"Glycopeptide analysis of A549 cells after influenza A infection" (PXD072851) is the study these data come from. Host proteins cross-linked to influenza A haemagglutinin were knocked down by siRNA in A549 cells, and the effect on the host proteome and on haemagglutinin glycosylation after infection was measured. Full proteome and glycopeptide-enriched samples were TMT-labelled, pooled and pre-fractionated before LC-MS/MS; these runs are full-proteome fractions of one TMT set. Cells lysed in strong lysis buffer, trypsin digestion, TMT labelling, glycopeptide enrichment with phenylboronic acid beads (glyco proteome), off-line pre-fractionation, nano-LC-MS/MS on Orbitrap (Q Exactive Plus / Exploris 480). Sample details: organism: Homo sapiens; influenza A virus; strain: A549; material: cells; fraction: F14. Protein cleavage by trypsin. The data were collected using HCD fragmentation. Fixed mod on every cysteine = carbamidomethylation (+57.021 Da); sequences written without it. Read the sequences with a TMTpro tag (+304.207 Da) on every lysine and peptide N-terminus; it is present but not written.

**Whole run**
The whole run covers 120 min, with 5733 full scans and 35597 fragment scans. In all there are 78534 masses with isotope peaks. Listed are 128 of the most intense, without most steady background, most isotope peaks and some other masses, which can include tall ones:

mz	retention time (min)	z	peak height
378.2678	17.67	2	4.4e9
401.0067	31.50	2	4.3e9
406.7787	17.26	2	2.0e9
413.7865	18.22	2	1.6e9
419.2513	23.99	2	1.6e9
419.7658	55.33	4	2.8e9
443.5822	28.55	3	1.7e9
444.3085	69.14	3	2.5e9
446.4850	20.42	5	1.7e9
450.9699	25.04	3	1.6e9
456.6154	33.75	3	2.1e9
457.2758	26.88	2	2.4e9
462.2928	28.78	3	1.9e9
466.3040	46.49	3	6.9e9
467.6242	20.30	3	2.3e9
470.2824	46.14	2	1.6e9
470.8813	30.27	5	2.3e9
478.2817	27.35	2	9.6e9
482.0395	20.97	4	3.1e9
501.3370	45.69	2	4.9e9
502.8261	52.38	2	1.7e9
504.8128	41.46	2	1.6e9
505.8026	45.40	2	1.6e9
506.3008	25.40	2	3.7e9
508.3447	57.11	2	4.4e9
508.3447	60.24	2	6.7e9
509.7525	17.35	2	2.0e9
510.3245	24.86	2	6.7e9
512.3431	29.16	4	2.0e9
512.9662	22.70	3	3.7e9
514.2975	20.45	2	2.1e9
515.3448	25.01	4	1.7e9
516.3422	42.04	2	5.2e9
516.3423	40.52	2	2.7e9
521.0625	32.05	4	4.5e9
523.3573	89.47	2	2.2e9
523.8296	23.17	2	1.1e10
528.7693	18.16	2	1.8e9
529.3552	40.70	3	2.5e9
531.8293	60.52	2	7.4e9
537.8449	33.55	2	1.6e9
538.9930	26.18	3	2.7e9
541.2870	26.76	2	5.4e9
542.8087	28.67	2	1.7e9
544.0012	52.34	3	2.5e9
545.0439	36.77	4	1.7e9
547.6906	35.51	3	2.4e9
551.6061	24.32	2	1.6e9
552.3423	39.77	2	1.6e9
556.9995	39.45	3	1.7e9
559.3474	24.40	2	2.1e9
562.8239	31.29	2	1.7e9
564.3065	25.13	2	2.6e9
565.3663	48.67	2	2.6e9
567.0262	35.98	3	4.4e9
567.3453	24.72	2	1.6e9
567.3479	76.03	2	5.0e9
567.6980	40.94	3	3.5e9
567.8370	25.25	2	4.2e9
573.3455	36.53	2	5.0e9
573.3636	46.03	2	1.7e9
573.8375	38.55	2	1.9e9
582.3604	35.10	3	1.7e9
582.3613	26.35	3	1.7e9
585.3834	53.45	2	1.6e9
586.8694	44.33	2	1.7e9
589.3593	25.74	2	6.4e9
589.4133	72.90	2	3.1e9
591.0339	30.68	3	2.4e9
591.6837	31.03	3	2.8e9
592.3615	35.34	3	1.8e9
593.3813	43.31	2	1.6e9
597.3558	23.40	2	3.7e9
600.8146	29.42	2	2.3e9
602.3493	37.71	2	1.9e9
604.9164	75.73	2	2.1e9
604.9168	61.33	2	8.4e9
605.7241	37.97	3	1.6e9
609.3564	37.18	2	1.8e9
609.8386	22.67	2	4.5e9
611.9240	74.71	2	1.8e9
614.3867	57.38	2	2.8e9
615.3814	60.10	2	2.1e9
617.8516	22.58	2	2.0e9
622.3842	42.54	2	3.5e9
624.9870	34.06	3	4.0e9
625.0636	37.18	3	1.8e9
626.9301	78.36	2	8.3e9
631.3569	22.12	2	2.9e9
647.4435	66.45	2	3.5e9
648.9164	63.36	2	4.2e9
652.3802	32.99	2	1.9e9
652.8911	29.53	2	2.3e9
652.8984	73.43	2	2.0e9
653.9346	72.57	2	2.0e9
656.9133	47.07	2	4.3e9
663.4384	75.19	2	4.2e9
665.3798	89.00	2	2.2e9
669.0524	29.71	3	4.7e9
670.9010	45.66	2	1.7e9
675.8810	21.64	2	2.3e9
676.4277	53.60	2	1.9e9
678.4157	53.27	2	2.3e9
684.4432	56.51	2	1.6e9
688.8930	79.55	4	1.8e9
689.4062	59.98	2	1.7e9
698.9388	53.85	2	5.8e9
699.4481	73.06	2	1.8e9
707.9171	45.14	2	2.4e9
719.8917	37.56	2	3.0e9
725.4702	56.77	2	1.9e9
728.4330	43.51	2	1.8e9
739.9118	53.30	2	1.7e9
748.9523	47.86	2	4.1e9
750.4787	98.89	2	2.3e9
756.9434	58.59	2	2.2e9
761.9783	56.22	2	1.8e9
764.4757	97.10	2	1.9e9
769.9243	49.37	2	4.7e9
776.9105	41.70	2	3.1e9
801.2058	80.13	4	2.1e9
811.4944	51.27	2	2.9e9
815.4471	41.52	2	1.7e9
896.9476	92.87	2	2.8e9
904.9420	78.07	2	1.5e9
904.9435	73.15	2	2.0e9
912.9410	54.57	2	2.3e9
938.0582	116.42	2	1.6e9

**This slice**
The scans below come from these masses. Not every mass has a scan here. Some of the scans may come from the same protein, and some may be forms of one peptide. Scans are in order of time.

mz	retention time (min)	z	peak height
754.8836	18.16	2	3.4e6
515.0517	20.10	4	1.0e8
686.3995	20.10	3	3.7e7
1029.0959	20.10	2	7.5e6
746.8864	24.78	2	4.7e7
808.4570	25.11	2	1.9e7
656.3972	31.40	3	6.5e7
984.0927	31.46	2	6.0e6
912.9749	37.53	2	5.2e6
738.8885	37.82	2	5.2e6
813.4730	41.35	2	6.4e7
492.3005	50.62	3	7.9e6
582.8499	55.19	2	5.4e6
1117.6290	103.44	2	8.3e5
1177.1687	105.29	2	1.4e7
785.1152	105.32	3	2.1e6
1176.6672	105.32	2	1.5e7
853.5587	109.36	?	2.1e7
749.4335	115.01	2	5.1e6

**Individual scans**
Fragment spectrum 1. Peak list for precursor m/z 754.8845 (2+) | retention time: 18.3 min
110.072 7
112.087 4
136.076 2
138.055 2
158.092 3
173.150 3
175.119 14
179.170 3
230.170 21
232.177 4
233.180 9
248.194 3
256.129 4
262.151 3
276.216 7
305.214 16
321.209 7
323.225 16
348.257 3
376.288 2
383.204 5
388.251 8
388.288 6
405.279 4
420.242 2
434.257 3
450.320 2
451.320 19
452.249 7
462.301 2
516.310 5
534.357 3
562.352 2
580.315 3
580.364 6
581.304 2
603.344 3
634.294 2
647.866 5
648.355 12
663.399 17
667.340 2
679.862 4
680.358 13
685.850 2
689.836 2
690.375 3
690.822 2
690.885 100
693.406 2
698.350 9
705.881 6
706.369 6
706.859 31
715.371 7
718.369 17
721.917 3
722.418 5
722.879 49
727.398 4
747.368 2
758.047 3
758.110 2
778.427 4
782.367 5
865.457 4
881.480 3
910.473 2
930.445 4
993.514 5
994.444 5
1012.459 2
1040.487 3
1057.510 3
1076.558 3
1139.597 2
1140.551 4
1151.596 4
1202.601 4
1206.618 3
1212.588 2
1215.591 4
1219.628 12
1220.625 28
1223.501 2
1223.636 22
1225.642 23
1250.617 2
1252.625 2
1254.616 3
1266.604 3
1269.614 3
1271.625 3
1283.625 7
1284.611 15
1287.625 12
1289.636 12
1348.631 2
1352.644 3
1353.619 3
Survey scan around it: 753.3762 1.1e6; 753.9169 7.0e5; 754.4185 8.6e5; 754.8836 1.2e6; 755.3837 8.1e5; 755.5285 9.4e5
Interpretation: M(+15.99)QSDM(+15.99)EK
Est. probability: 90%
Identified fragments: tag ion at 305.214; y1 at 451.320; b1 at 452.249; b2-CH4SO at 516.310; y2-H2O at 562.352; y2 at 580.364; b3-CH4SO at 603.344; y3-CH4SO at 663.399; b3 at 667.340; b4-CH4SO at 718.369; parent-CH4SO^2 at 722.879; y3 at 727.398; y4-CH4SO at 778.427; b4 at 782.367; y5-CH4SO at 865.457; y6-CH4SO at 993.514; b6-CH4SO at 994.444; y6-NH3 at 1040.487; y6 at 1057.510

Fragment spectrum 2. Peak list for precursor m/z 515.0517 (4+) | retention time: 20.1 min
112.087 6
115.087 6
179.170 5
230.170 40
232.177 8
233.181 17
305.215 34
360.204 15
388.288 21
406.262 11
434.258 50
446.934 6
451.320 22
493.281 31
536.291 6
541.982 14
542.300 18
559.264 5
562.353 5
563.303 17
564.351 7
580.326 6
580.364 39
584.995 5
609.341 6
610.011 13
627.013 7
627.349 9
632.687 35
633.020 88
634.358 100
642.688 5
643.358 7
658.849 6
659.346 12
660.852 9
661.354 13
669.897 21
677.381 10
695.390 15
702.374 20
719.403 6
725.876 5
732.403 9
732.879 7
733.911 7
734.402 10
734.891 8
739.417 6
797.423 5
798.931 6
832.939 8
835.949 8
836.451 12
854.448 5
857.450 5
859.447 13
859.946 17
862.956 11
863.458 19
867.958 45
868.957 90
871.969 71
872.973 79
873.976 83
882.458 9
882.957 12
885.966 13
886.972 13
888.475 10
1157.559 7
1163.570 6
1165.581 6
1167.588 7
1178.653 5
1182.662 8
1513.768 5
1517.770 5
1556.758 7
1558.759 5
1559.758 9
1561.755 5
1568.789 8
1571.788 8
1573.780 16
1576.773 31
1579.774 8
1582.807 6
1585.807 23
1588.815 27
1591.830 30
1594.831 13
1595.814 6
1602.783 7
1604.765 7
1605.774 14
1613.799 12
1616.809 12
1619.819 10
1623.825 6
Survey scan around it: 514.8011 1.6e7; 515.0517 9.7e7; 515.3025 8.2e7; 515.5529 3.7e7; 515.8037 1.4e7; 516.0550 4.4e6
Interpretation: EERPNKDEK
Est. probability: 99%
Identified fragments: R-NH3 immonium at 112.087; tag ion at 305.215; b3^2 at 360.204; a1 at 406.262; b1 at 434.258; y6^3 at 446.934; y1 at 451.320; b7^3 at 493.281; b8^3 at 536.291; y8^3 at 541.982; y2-H2O at 562.353; b2 at 563.303; y4^2 at 564.351; y2 at 580.364; y6^2 at 669.897; y3-H2O at 677.381; y3 at 695.390; b3-NH3 at 702.374; b3 at 719.403; b7^2 at 739.417

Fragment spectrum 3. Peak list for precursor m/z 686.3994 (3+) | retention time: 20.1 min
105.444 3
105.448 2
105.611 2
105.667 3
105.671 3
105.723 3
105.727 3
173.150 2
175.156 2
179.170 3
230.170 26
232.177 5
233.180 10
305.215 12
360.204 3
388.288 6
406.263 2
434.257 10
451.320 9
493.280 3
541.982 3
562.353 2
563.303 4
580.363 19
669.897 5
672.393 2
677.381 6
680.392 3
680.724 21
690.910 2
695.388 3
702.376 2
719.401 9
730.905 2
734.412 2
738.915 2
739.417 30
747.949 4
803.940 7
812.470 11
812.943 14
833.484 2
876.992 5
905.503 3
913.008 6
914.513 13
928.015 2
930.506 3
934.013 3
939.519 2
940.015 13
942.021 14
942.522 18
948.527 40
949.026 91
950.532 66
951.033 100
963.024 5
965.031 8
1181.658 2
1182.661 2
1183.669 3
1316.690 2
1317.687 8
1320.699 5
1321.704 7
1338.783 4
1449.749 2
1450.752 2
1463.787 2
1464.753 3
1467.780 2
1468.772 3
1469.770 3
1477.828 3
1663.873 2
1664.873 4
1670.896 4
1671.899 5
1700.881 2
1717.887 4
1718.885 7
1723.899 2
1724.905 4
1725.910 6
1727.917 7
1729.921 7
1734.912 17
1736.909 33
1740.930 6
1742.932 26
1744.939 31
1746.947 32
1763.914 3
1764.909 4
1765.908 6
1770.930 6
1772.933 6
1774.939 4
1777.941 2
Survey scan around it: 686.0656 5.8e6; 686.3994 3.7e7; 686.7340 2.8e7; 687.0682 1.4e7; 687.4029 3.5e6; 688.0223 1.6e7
Same neutral mass as scan 2, in a different charge state and at about the same time. Shared peaks include that scan's b3, b3^2, b7^2, y1, y2, y3, y6^2 and y8^3.
Interpretation: EERPNKDEK
Est. probability: 99%
Identified fragments: tag ion at 305.215; b3^2 at 360.204; a1 at 406.263; b1 at 434.257; y1 at 451.320; y8^3 at 541.982; y2-H2O at 562.353; b2 at 563.303; y2 at 580.363; y6^2 at 669.897; y3-H2O at 677.381; parent-H2O^3 at 680.392; parent-NH3^3 at 680.724; y3 at 695.388; b3-NH3 at 702.376; b3 at 719.401; b7-NH3^2 at 730.905; b7^2 at 739.417; y7^2 at 747.949; b8^2 at 803.940; y8^2 at 812.470; b5 at 930.506; y6 at 1338.783; b7 at 1477.828

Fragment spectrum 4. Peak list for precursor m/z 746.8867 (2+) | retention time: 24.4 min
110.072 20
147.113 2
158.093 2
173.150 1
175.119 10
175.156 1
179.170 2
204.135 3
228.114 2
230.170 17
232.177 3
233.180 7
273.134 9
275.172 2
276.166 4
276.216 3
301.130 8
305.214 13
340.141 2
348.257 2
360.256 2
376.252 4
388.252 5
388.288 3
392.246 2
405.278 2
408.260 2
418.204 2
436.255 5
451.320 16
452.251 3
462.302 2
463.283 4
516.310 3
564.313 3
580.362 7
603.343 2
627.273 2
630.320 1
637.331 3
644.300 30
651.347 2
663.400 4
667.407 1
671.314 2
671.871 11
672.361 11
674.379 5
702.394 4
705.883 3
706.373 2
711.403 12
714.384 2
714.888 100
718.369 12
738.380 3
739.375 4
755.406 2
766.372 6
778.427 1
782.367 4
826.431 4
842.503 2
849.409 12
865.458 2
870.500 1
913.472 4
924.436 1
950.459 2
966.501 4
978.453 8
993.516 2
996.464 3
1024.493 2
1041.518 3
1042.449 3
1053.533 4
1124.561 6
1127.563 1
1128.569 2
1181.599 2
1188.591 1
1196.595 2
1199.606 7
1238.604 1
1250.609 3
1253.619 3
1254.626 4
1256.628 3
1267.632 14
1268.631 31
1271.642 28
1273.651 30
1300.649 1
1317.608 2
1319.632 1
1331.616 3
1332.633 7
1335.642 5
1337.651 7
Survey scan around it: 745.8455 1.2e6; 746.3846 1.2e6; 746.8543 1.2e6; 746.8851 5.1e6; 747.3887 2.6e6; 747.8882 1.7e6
Compared with scan 1, this peptide measures about 16.00 Da lighter. Recurring here: scan 1's b1, b4, y1 and y2. Moved by the same mass: that scan's y3 to 711.403, y6 to 1041.518.
Interpretation: M(+15.99)QSDMEK
Est. probability: 90%
Identified fragments: tag ion at 305.214; y1 at 451.320; b1 at 452.251; b2-CH4SO at 516.310; y2 at 580.362; b3-CH4SO at 603.343; y3 at 711.403; parent-CH4SO^2 at 714.888; b4-CH4SO at 718.369; b4 at 782.367; y4 at 826.431; b5-CH4SO at 849.409; b6-CH4SO at 978.453; y6-NH3 at 1024.493; y6 at 1041.518; b6 at 1042.449

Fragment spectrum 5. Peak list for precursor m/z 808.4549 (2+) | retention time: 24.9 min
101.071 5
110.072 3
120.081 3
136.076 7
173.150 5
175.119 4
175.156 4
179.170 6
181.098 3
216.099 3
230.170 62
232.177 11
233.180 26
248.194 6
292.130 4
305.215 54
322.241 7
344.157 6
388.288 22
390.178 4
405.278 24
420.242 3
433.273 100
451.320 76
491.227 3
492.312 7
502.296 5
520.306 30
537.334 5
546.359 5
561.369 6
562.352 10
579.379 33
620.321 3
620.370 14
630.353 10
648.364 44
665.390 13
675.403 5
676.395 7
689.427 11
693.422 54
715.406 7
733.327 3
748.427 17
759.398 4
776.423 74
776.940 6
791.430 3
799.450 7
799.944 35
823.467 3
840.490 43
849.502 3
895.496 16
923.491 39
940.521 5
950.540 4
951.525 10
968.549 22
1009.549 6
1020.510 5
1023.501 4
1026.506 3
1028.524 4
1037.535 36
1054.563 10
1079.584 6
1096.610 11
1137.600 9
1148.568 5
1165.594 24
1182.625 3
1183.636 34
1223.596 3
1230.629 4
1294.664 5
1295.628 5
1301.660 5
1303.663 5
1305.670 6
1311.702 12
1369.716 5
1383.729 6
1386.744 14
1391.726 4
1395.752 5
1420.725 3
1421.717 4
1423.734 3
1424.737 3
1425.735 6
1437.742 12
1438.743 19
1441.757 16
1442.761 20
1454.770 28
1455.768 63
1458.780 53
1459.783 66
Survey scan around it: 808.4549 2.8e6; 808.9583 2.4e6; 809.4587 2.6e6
Interpretation: QSQQFNQK
Est. probability: 99%
Identified fragments: Q immonium at 101.071; F immonium at 120.081; SQ internal at 216.099; tag ion at 305.215; SQQ internal at 344.157; QFN internal at 390.178; a1 at 405.278; b1 at 433.273; y1 at 451.320; SQQF internal at 491.227; a2 at 492.312; b2-H2O at 502.296; b2 at 520.306; y2-H2O at 561.369; y2-NH3 at 562.352; y2 at 579.379; a3 at 620.370; b3-H2O at 630.353; b3 at 648.364; y3-NH3 at 676.395; y3 at 693.422; a4 at 748.427; b4-NH3 at 759.398; b4 at 776.423; parent-H2O^2 at 799.450; parent-NH3^2 at 799.944; y4-NH3 at 823.467; y4 at 840.490; a5 at 895.496; b5 at 923.491; y5-NH3 at 951.525; y5 at 968.549; b6-NH3 at 1020.510; b6 at 1037.535; y6-NH3 at 1079.584; y6 at 1096.610; a7 at 1137.600; b7-NH3 at 1148.568; b7 at 1165.594; y7 at 1183.636

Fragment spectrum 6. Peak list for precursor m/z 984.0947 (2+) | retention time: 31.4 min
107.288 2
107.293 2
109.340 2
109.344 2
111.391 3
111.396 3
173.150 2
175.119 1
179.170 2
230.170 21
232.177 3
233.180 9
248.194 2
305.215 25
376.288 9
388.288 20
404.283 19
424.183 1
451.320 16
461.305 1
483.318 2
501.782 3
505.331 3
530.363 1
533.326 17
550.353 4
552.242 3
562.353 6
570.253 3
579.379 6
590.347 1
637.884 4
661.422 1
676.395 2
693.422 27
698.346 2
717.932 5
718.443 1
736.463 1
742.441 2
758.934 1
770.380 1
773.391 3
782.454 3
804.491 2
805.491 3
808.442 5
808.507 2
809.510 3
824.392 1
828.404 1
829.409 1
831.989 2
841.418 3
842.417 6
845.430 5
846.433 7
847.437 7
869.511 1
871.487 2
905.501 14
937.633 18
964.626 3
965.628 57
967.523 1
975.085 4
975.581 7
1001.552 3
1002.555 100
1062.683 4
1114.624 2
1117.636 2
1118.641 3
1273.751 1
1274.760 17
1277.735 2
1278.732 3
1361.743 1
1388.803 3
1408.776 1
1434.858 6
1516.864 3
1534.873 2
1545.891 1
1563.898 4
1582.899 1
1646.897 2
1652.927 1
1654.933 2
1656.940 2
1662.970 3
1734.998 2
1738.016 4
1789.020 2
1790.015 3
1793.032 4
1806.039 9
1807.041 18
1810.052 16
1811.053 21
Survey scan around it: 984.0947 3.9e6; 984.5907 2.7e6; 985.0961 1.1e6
Interpretation: VEKPPDNQK
Est. probability: 99%
Identified fragments: tag ion at 305.215; a1 at 376.288; b1 at 404.283; PPDN internal at 424.183; y1 at 451.320; y6^2 at 501.782; a2 at 505.331; KP internal at 530.363; b2 at 533.326; PPDNQ internal at 552.242; y2-NH3 at 562.353; y2 at 579.379; b6^2 at 637.884; y3-NH3 at 676.395; y3 at 693.422; y7^2 at 717.932; KPPD internal at 742.441; b8^2 at 758.934; y8^2 at 782.454; y4 at 808.442; y5 at 905.501; a3 at 937.633; b3 at 965.628; parent-H2O^2 at 975.085; parent-NH3^2 at 975.581; y6 at 1002.555; b4 at 1062.683; b6 at 1274.760; b7 at 1388.803; y7 at 1434.858; b8 at 1516.864; y8-H2O at 1545.891; y8 at 1563.898

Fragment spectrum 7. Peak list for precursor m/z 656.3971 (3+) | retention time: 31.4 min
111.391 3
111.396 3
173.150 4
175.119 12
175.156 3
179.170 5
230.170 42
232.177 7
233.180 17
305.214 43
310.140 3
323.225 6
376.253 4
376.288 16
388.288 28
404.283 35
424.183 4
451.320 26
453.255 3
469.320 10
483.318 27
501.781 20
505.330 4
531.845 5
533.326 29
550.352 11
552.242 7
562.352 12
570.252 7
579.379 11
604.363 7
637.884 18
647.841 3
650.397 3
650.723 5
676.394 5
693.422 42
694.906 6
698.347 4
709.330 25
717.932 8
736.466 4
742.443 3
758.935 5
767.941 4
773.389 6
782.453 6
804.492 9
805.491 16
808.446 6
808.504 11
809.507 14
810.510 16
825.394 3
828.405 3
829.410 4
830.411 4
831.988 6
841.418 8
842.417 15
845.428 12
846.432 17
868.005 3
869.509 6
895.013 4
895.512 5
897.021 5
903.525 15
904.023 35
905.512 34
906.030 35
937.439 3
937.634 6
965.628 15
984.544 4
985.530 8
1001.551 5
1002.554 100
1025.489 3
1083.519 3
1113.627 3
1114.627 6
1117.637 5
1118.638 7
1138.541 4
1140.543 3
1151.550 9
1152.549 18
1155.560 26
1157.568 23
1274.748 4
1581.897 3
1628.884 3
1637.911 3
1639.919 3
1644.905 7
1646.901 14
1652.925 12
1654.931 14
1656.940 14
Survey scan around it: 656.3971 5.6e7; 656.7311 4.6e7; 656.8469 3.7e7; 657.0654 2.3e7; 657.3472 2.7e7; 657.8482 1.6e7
The same neutral mass as scan 6, at another charge and at about the same time. The peaks in common include scan 6's y1, y2, y3, y4, y6, y6^2, y7^2 and y8^2.
Interpretation: VEKPPDNQK
Est. probability: 99%
Identified fragments: tag ion at 305.214; PPD internal at 310.140; a1 at 376.288; b1 at 404.283; PPDN internal at 424.183; y1 at 451.320; y5^2 at 453.255; b3^2 at 483.318; y6^2 at 501.781; a2 at 505.330; b4^2 at 531.845; b2 at 533.326; PPDNQ internal at 552.242; y2-NH3 at 562.352; y2 at 579.379; b6^2 at 637.884; parent-H2O^3 at 650.397; parent-NH3^3 at 650.723; y3-NH3 at 676.394; y3 at 693.422; b7^2 at 694.906; y7^2 at 717.932; KPPD internal at 742.443; b8^2 at 758.935; y8^2 at 782.453; y4 at 808.446; a3 at 937.634; b3 at 965.628; y6-H2O at 984.544; y6-NH3 at 985.530; y6 at 1002.554
Probable second peptide in the scan: ALDCSSSIR, 2+, precursor 656.85. Ions: y1 at 175.119; b3 at 604.363; y6 at 709.330; y8 at 937.439; b7 at 1025.489

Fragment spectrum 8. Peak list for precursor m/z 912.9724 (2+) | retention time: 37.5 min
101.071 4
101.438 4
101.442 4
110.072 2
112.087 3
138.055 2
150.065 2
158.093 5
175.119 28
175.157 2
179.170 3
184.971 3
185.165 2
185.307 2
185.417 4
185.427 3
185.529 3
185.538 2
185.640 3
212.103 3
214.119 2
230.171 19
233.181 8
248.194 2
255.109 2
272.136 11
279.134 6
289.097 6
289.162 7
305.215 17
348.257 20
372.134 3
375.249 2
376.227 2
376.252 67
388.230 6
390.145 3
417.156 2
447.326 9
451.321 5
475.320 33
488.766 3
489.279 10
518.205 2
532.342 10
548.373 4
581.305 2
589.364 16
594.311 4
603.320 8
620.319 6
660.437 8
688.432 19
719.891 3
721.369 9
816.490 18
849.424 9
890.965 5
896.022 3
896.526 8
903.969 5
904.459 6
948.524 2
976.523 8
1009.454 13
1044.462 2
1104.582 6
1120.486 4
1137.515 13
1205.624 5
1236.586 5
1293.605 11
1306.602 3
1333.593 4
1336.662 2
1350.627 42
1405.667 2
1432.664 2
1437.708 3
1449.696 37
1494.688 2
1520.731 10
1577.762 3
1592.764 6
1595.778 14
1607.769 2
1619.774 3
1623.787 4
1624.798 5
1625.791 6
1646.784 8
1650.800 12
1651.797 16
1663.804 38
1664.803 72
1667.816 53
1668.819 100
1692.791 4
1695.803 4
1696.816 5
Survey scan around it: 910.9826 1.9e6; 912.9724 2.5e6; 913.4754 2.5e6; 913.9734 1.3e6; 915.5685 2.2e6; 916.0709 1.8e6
Interpretation: AVGGVQCQTMTVNR
Est. probability: 99%
Identified fragments: Q immonium at 101.071; R-NH3 immonium at 112.087; y1-NH3 at 158.093; y1 at 175.119; VN internal at 214.119; y2-NH3 at 272.136; QC internal at 289.097; y2 at 289.162; tag ion at 305.215; a1 at 348.257; CQT-H2O internal at 372.134; b1 at 376.252; y3 at 388.230; CQT internal at 390.145; QCQ internal at 417.156; a2 at 447.326; b2 at 475.320; y4 at 489.279; QCQT internal at 518.205; b3 at 532.342; b4 at 589.364; y5 at 620.319; a5 at 660.437; b5 at 688.432; y6 at 721.369; b6 at 816.490; y7 at 849.424; parent-H2O^2 at 903.969; parent-NH3^2 at 904.459; a7 at 948.524; b7 at 976.523; y8 at 1009.454; b8 at 1104.582; y9-NH3 at 1120.486; y9 at 1137.515; b9 at 1205.624; y10 at 1236.586; y11 at 1293.605; y12-NH3 at 1333.593; b10 at 1336.662; y12 at 1350.627; y13-NH3 at 1432.664; b11 at 1437.708; y13 at 1449.696

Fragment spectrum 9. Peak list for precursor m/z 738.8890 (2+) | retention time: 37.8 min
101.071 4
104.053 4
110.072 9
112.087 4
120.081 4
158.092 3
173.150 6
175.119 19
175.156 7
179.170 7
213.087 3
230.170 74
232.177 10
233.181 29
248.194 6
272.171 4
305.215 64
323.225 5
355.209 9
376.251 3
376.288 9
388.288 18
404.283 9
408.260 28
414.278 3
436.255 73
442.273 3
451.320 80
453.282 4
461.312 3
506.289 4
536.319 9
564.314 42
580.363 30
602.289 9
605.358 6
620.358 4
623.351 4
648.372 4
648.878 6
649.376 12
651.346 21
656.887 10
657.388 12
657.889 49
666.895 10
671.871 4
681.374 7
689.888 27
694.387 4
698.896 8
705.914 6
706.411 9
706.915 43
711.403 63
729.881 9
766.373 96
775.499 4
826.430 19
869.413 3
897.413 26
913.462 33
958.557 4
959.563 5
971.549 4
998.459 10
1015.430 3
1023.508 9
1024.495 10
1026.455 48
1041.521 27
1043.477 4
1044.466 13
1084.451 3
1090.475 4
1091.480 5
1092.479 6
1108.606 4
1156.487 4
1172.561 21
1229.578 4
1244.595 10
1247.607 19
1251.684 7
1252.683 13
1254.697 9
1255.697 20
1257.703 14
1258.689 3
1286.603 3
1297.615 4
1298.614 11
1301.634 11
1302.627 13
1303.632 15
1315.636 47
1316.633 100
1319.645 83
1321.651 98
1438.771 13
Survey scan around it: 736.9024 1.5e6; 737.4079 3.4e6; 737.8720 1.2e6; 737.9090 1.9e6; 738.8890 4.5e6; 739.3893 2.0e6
Relative to scan 4, the neutral mass is about 16.00 Da lighter. Recurring here: scan 4's y1, y2, y3, y4 and y6. Moved by the same mass: that scan's b1 to 436.255, b4 to 766.373, b6 to 1026.455.
Interpretation: MQSDMEK
Est. probability: 99%
Identified fragments: Q immonium at 101.071; M immonium at 104.053; tag ion at 305.215; a1 at 408.260; b1 at 436.255; y1 at 451.320; a2 at 536.319; b2 at 564.314; y2 at 580.363; a3 at 623.351; b3 at 651.346; y3 at 711.403; parent-H2O^2 at 729.881; b4 at 766.373; y4 at 826.430; a5 at 869.413; b5 at 897.413; y5 at 913.462; a6 at 998.459; y6-H2O at 1023.508; y6-NH3 at 1024.495; b6 at 1026.455; y6 at 1041.521

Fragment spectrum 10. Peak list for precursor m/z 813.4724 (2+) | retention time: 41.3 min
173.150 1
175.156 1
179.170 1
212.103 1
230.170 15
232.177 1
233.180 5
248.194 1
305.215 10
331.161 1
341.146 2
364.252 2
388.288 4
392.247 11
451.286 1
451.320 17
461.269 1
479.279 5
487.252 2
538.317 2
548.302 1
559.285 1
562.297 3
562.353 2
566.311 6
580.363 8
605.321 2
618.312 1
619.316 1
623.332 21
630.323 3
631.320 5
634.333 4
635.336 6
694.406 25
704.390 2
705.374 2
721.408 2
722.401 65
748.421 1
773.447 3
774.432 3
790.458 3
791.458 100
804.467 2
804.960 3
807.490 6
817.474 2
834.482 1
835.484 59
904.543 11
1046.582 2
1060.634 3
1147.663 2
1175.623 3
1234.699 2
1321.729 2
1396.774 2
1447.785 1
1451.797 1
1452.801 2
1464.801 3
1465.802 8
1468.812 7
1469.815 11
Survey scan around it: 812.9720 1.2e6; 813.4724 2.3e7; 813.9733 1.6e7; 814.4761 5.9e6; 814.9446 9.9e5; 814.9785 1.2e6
Interpretation: SSSGVIPNEK
Est. probability: 99%
Identified fragments: PN internal at 212.103; tag ion at 305.215; SSGV internal at 331.161; PNE internal at 341.146; a1 at 364.252; b1 at 392.247; a2 at 451.286; y1 at 451.320; b2-H2O at 461.269; b2 at 479.279; a3 at 538.317; b3-H2O at 548.302; y2-H2O at 562.353; b3 at 566.311; y2 at 580.363; b4-H2O at 605.321; b4 at 623.332; y3 at 694.406; b5-H2O at 704.390; b5 at 722.401; y4-H2O at 773.447; y4-NH3 at 774.432; y4 at 791.458; parent-H2O^2 at 804.467; parent-NH3^2 at 804.960; a6 at 807.490; b6-H2O at 817.474; b6 at 835.484; y5 at 904.543; b8 at 1046.582; y7 at 1060.634; y8 at 1147.663; b9 at 1175.623; y9 at 1234.699

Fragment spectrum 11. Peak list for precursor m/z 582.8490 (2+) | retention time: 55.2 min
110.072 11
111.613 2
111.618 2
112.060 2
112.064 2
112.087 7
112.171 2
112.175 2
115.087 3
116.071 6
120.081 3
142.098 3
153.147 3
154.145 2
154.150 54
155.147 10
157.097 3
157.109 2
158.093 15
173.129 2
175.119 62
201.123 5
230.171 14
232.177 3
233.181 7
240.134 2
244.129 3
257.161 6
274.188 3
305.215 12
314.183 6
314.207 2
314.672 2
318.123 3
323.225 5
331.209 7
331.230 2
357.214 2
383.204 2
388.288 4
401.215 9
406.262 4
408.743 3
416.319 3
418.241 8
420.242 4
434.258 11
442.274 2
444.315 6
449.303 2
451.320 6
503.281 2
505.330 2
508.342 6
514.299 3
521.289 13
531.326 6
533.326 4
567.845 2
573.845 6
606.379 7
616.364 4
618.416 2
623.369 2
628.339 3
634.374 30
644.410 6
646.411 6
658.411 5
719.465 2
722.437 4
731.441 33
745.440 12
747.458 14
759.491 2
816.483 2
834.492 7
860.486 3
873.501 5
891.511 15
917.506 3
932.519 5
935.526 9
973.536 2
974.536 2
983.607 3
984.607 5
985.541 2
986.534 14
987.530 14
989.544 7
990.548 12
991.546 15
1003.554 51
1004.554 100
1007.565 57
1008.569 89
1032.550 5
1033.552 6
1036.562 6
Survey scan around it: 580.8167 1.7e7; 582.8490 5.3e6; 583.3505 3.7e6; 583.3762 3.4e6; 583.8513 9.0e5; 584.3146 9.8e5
Interpretation: ESLLSGVR
Est. probability: 99%
Identified fragments: R-NH3 immonium at 112.087; y1-H2O at 157.109; y1-NH3 at 158.093; y1 at 175.119; SGV internal at 244.129; y2-NH3 at 257.161; y2 at 274.188; tag ion at 305.215; y3-NH3 at 314.183; SLL internal at 314.207; y3 at 331.209; LSGV internal at 357.214; y4-NH3 at 401.215; a1 at 406.262; y4 at 418.241; b1 at 434.258; b2-H2O at 503.281; y5-NH3 at 514.299; b2 at 521.289; y5 at 531.326; parent-H2O^2 at 573.845; a3 at 606.379; b3-H2O at 616.364; b3 at 634.374; y6 at 644.410; a4 at 719.465; y7 at 731.441; b4 at 747.458; b5-H2O at 816.483; b5 at 834.492; b6-H2O at 873.501; b6 at 891.511

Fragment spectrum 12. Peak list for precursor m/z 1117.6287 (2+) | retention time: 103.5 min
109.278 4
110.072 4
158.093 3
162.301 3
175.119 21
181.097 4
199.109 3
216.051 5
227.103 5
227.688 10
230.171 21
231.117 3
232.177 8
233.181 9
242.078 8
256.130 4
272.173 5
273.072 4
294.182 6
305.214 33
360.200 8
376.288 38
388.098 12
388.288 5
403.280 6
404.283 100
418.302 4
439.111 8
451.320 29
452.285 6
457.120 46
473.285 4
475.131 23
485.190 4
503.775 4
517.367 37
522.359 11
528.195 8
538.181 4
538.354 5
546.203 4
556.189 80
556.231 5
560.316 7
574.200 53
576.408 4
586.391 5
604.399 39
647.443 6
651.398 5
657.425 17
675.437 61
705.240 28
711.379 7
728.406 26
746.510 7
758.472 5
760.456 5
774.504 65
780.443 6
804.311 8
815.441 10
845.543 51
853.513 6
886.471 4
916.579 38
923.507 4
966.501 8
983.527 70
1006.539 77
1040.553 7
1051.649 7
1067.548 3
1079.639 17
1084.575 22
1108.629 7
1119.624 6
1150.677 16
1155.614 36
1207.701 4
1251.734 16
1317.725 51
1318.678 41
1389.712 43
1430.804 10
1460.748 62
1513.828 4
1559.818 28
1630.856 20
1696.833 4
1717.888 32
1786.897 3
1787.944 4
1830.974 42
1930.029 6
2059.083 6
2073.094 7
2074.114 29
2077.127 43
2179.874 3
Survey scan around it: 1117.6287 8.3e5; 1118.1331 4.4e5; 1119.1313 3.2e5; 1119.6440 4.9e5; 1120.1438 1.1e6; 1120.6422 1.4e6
Interpretation: VLSAVAAYATPASPASLGQR
Est. probability: 99%
Identified fragments: y1-NH3 at 158.093; y1 at 175.119; TP-H2O internal at 181.097; TP internal at 199.109; PAS internal at 256.130; tag ion at 305.214; y3 at 360.200; a1 at 376.288; b1 at 404.283; y4 at 473.285; b2 at 517.367; y5 at 560.316; a3 at 576.408; b3-H2O at 586.391; b3 at 604.399; a4 at 647.443; b4-H2O at 657.425; b4 at 675.437; y7-NH3 at 711.379; y7 at 728.406; a5 at 746.510; b5 at 774.504; y8 at 815.441; b6 at 845.543; y9 at 886.471; b7 at 916.579; y10-NH3 at 966.501; y10 at 983.527; a8 at 1051.649; y11-NH3 at 1067.548; b8 at 1079.639; y11 at 1084.575; parent-H2O^2 at 1108.629; b9 at 1150.677; y12 at 1155.614; b10 at 1251.734; y13 at 1318.678; y14 at 1389.712; y15 at 1460.748; y16 at 1559.818; y17 at 1630.856; y18 at 1717.888; y19 at 1830.974

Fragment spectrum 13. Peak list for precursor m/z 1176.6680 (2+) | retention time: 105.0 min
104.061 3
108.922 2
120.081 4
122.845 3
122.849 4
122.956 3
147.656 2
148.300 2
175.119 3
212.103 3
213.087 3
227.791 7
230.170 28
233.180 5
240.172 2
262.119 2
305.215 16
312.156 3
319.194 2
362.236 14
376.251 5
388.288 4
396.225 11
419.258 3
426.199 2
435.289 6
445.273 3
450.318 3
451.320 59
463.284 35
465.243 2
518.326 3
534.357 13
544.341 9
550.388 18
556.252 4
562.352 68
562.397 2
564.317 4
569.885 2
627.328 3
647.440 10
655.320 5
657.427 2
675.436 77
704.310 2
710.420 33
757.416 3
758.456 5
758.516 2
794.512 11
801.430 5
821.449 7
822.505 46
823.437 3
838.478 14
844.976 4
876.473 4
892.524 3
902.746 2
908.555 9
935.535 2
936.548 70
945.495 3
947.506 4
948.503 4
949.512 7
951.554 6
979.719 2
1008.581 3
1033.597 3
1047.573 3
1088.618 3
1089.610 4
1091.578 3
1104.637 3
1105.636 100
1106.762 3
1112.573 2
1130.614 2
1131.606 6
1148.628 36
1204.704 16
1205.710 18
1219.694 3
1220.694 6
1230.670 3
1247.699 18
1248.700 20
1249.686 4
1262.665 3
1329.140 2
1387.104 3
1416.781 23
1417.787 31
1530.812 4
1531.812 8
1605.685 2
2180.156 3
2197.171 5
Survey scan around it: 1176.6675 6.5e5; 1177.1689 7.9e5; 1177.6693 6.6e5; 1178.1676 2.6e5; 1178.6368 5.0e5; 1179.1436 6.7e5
Interpretation: GTVLFNPDVPGLQCVK
Est. probability: 99%
Identified fragments: F immonium at 120.081; NP internal at 212.103; PD internal at 213.087; FN internal at 262.119; tag ion at 305.215; PDV internal at 312.156; b1 at 362.236; PGLQ internal at 396.225; NPDV internal at 426.199; a2 at 435.289; b2-H2O at 445.273; y1 at 451.320; b2 at 463.284; a3 at 534.357; b3-H2O at 544.341; y2 at 550.388; PGLQC internal at 556.252; b3 at 562.352; a4 at 647.440; PGLQCV internal at 655.320; b4-H2O at 657.427; b4 at 675.436; y3 at 710.420; a5 at 794.512; y4-NH3 at 821.449; b5 at 822.505; y4 at 838.478; a6 at 908.555; b6 at 936.548; y5 at 951.554; y6 at 1008.581; b7 at 1033.597; y7-NH3 at 1088.618; y7 at 1105.636; b8-H2O at 1130.614; b8-NH3 at 1131.606; b8 at 1148.628; y8 at 1204.704; y8 iso1 at 1205.710; a9 at 1219.694; b9-NH3 at 1230.670; b9 at 1247.699; b9 iso1 at 1248.700; y10 at 1416.781; y10 iso1 at 1417.787

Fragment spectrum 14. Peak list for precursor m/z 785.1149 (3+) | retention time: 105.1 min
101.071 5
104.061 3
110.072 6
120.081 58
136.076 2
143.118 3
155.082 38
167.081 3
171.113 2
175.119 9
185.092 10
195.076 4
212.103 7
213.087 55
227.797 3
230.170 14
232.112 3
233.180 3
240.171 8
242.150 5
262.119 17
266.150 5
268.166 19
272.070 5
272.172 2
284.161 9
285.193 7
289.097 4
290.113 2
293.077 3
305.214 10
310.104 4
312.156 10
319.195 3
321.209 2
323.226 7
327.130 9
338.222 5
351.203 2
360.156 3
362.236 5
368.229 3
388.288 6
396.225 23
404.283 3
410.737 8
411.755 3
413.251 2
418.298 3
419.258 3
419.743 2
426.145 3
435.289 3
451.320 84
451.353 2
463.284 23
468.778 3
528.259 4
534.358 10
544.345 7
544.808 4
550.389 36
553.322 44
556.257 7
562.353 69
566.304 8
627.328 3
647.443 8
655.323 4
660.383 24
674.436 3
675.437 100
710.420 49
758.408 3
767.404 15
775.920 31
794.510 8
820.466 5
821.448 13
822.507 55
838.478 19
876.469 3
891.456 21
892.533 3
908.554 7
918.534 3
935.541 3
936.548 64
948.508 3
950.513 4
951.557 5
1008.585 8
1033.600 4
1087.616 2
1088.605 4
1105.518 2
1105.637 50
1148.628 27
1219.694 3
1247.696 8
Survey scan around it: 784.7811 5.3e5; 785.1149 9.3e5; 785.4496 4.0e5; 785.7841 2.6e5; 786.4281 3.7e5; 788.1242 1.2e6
Interpretation: GTVLFNPDVPGLQCVK via the M+1 peak
Est. probability: 99%
Identified fragments: Q immonium at 101.071; F immonium at 120.081; GL-CO internal at 143.118; PG internal at 155.082; GL internal at 171.113; PD-CO internal at 185.092; NP internal at 212.103; PD internal at 213.087; LQ internal at 242.150; FN internal at 262.119; PGL internal at 268.166; QC internal at 289.097; tag ion at 305.214; PDV internal at 312.156; NPD internal at 327.130; b1 at 362.236; PGLQ internal at 396.225; y4^2 at 419.743; a2 at 435.289; y1 at 451.320; b2 at 463.284; a3 at 534.358; b3-H2O at 544.345; y7-NH3^2 at 544.808; y2 at 550.389; y7^2 at 553.322; PGLQC internal at 556.257; b3 at 562.353; a4 at 647.443; PGLQCV internal at 655.323; b4 at 675.437; y3 at 710.420; a5 at 794.510; y4-H2O at 820.466; y4-NH3 at 821.448; b5 at 822.507; y4 at 838.478; a6 at 908.554; b6-H2O at 918.534; b6 at 936.548; y5 at 951.557; y6 at 1008.585; b7 at 1033.600; y7-NH3 at 1088.605; y7 at 1105.637; b8 at 1148.628; a9 at 1219.694; b9 at 1247.696

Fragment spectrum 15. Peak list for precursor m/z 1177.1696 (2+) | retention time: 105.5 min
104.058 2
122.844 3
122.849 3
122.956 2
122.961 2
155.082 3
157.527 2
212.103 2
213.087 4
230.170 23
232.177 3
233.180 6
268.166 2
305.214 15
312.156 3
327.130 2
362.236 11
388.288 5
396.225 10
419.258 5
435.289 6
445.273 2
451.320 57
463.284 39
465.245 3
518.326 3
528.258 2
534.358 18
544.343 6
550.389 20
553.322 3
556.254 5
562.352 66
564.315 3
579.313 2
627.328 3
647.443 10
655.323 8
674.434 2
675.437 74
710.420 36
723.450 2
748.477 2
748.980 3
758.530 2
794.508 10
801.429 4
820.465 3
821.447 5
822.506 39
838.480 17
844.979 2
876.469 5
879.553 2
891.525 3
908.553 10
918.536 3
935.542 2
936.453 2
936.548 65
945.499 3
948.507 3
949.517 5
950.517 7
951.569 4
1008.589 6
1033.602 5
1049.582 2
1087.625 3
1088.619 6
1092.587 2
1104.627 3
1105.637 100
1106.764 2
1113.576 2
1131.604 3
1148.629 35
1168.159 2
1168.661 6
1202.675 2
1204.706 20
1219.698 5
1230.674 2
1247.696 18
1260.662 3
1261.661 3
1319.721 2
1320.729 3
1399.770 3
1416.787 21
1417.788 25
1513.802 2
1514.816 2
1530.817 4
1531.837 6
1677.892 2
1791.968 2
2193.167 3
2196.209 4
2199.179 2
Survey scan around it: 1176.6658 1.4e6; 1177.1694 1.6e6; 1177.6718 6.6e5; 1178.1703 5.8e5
Interpretation: GTVLFNPDVPGLQCVK via the M+1 peak
Est. probability: 99%
Identified fragments: PG internal at 155.082; NP internal at 212.103; PD internal at 213.087; PGL internal at 268.166; tag ion at 305.214; PDV internal at 312.156; NPD internal at 327.130; b1 at 362.236; PGLQ internal at 396.225; a2 at 435.289; b2-H2O at 445.273; y1 at 451.320; b2 at 463.284; a3 at 534.358; b3-H2O at 544.343; y2 at 550.389; PGLQC internal at 556.254; b3 at 562.352; PDVPGL internal at 579.313; a4 at 647.443; PGLQCV internal at 655.323; b4 at 675.437; y3 at 710.420; a5 at 794.508; y4-H2O at 820.465; y4-NH3 at 821.447; b5 at 822.506; y4 at 838.480; a6 at 908.553; b6-H2O at 918.536; b6 at 936.548; y5 at 951.569; y6 at 1008.589; b7 at 1033.602; y7-NH3 at 1088.619; y7 at 1105.637; b8-NH3 at 1131.604; b8 at 1148.629; parent-NH3^2 at 1168.159; parent-NH3^2 iso1 at 1168.661; y8 at 1204.706; a9 at 1219.698; b9-NH3 at 1230.674; b9 at 1247.696; y9 at 1319.721; y9 iso1 at 1320.729; y10-NH3 at 1399.770; y10 at 1416.787; y10 iso1 at 1417.788; y11-NH3 at 1513.802; y11-NH3 iso1 at 1514.816; y11 at 1530.817; y12 at 1677.892

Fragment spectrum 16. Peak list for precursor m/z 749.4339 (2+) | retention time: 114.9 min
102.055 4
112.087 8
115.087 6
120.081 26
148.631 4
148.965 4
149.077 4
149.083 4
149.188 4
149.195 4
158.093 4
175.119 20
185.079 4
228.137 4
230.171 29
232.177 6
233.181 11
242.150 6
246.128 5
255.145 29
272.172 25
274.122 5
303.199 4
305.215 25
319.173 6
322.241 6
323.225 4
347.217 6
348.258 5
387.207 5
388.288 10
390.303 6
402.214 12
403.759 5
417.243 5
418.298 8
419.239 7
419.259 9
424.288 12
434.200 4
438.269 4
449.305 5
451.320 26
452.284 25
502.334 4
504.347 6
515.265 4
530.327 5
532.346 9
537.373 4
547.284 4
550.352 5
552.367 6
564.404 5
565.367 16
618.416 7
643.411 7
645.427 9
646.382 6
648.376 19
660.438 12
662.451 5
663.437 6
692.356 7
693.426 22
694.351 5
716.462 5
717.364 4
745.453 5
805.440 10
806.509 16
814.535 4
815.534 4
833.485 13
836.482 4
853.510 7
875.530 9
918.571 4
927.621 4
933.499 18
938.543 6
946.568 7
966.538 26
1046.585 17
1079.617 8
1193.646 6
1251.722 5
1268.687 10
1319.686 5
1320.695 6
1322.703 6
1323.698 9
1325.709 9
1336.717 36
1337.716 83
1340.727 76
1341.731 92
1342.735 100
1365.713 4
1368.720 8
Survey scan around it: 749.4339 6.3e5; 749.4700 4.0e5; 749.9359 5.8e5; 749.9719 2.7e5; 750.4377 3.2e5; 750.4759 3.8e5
Interpretation: FLQLCIFPR
Est. probability: 99%
Identified fragments: R-NH3 immonium at 112.087; F immonium at 120.081; y1-NH3 at 158.093; y1 at 175.119; y2-NH3 at 255.145; y2 at 272.172; tag ion at 305.215; LCI internal at 387.207; y3-NH3 at 402.214; y3 at 419.239; a1 at 424.288; b1 at 452.284; LQLC internal at 515.265; a2 at 537.373; b2 at 565.367; y5 at 692.356; b3 at 693.426; y6 at 805.440; b4 at 806.509; y7 at 933.499; a5 at 938.543; b5 at 966.538; y8 at 1046.585; b6 at 1079.617

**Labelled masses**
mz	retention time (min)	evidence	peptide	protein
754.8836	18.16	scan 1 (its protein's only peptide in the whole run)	M(+15.99)QSDM(+15.99)EK	TRIM27 (rests on one peptide)
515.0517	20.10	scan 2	EERPNKDEK	THOC2
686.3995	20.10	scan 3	EERPNKDEK	THOC2
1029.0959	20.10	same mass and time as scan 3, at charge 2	EERPNKDEK	THOC2
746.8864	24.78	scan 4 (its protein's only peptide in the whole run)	M(+15.99)QSDMEK	TRIM27 (rests on one peptide)
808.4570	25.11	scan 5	QSQQFNQK	THOC2
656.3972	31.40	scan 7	VEKPPDNQK	THOC2
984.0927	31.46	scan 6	VEKPPDNQK	THOC2
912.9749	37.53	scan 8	AVGGVQCQTMTVNR	GFM1
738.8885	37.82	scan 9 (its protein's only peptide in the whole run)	MQSDMEK	TRIM27 (rests on one peptide)
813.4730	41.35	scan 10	SSSGVIPNEK	GFM1
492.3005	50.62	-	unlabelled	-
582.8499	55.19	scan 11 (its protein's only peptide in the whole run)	ESLLSGVR	ARHGEF28 (rests on one peptide)
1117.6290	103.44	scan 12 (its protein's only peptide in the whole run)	VLSAVAAYATPASPASLGQR	DALRD3 (rests on one peptide)
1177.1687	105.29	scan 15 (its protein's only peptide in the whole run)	GTVLFNPDVPGLQCVK via the M+1 peak	NR0B1 (rests on one peptide)
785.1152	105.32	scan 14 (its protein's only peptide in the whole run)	GTVLFNPDVPGLQCVK via the M+1 peak	NR0B1 (rests on one peptide)
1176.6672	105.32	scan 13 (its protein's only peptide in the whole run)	GTVLFNPDVPGLQCVK	NR0B1 (rests on one peptide)
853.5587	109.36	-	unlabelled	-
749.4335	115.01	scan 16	FLQLCIFPR	THOC2

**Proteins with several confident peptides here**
- Scans 2, 3, 5, 6, 7 and 16: 4 peptides of THO complex subunit 2 (THOC2, Q8NI27). These scans cover residues 140-147, 337-345, 977-985 and 1305-1313 of its 1593 residues.
- Scans 8 and 10: 2 peptides of Elongation factor G, mitochondrial (GFM1, Q96RP9). These scans cover residues 36-45 and 147-160 of its 751 residues.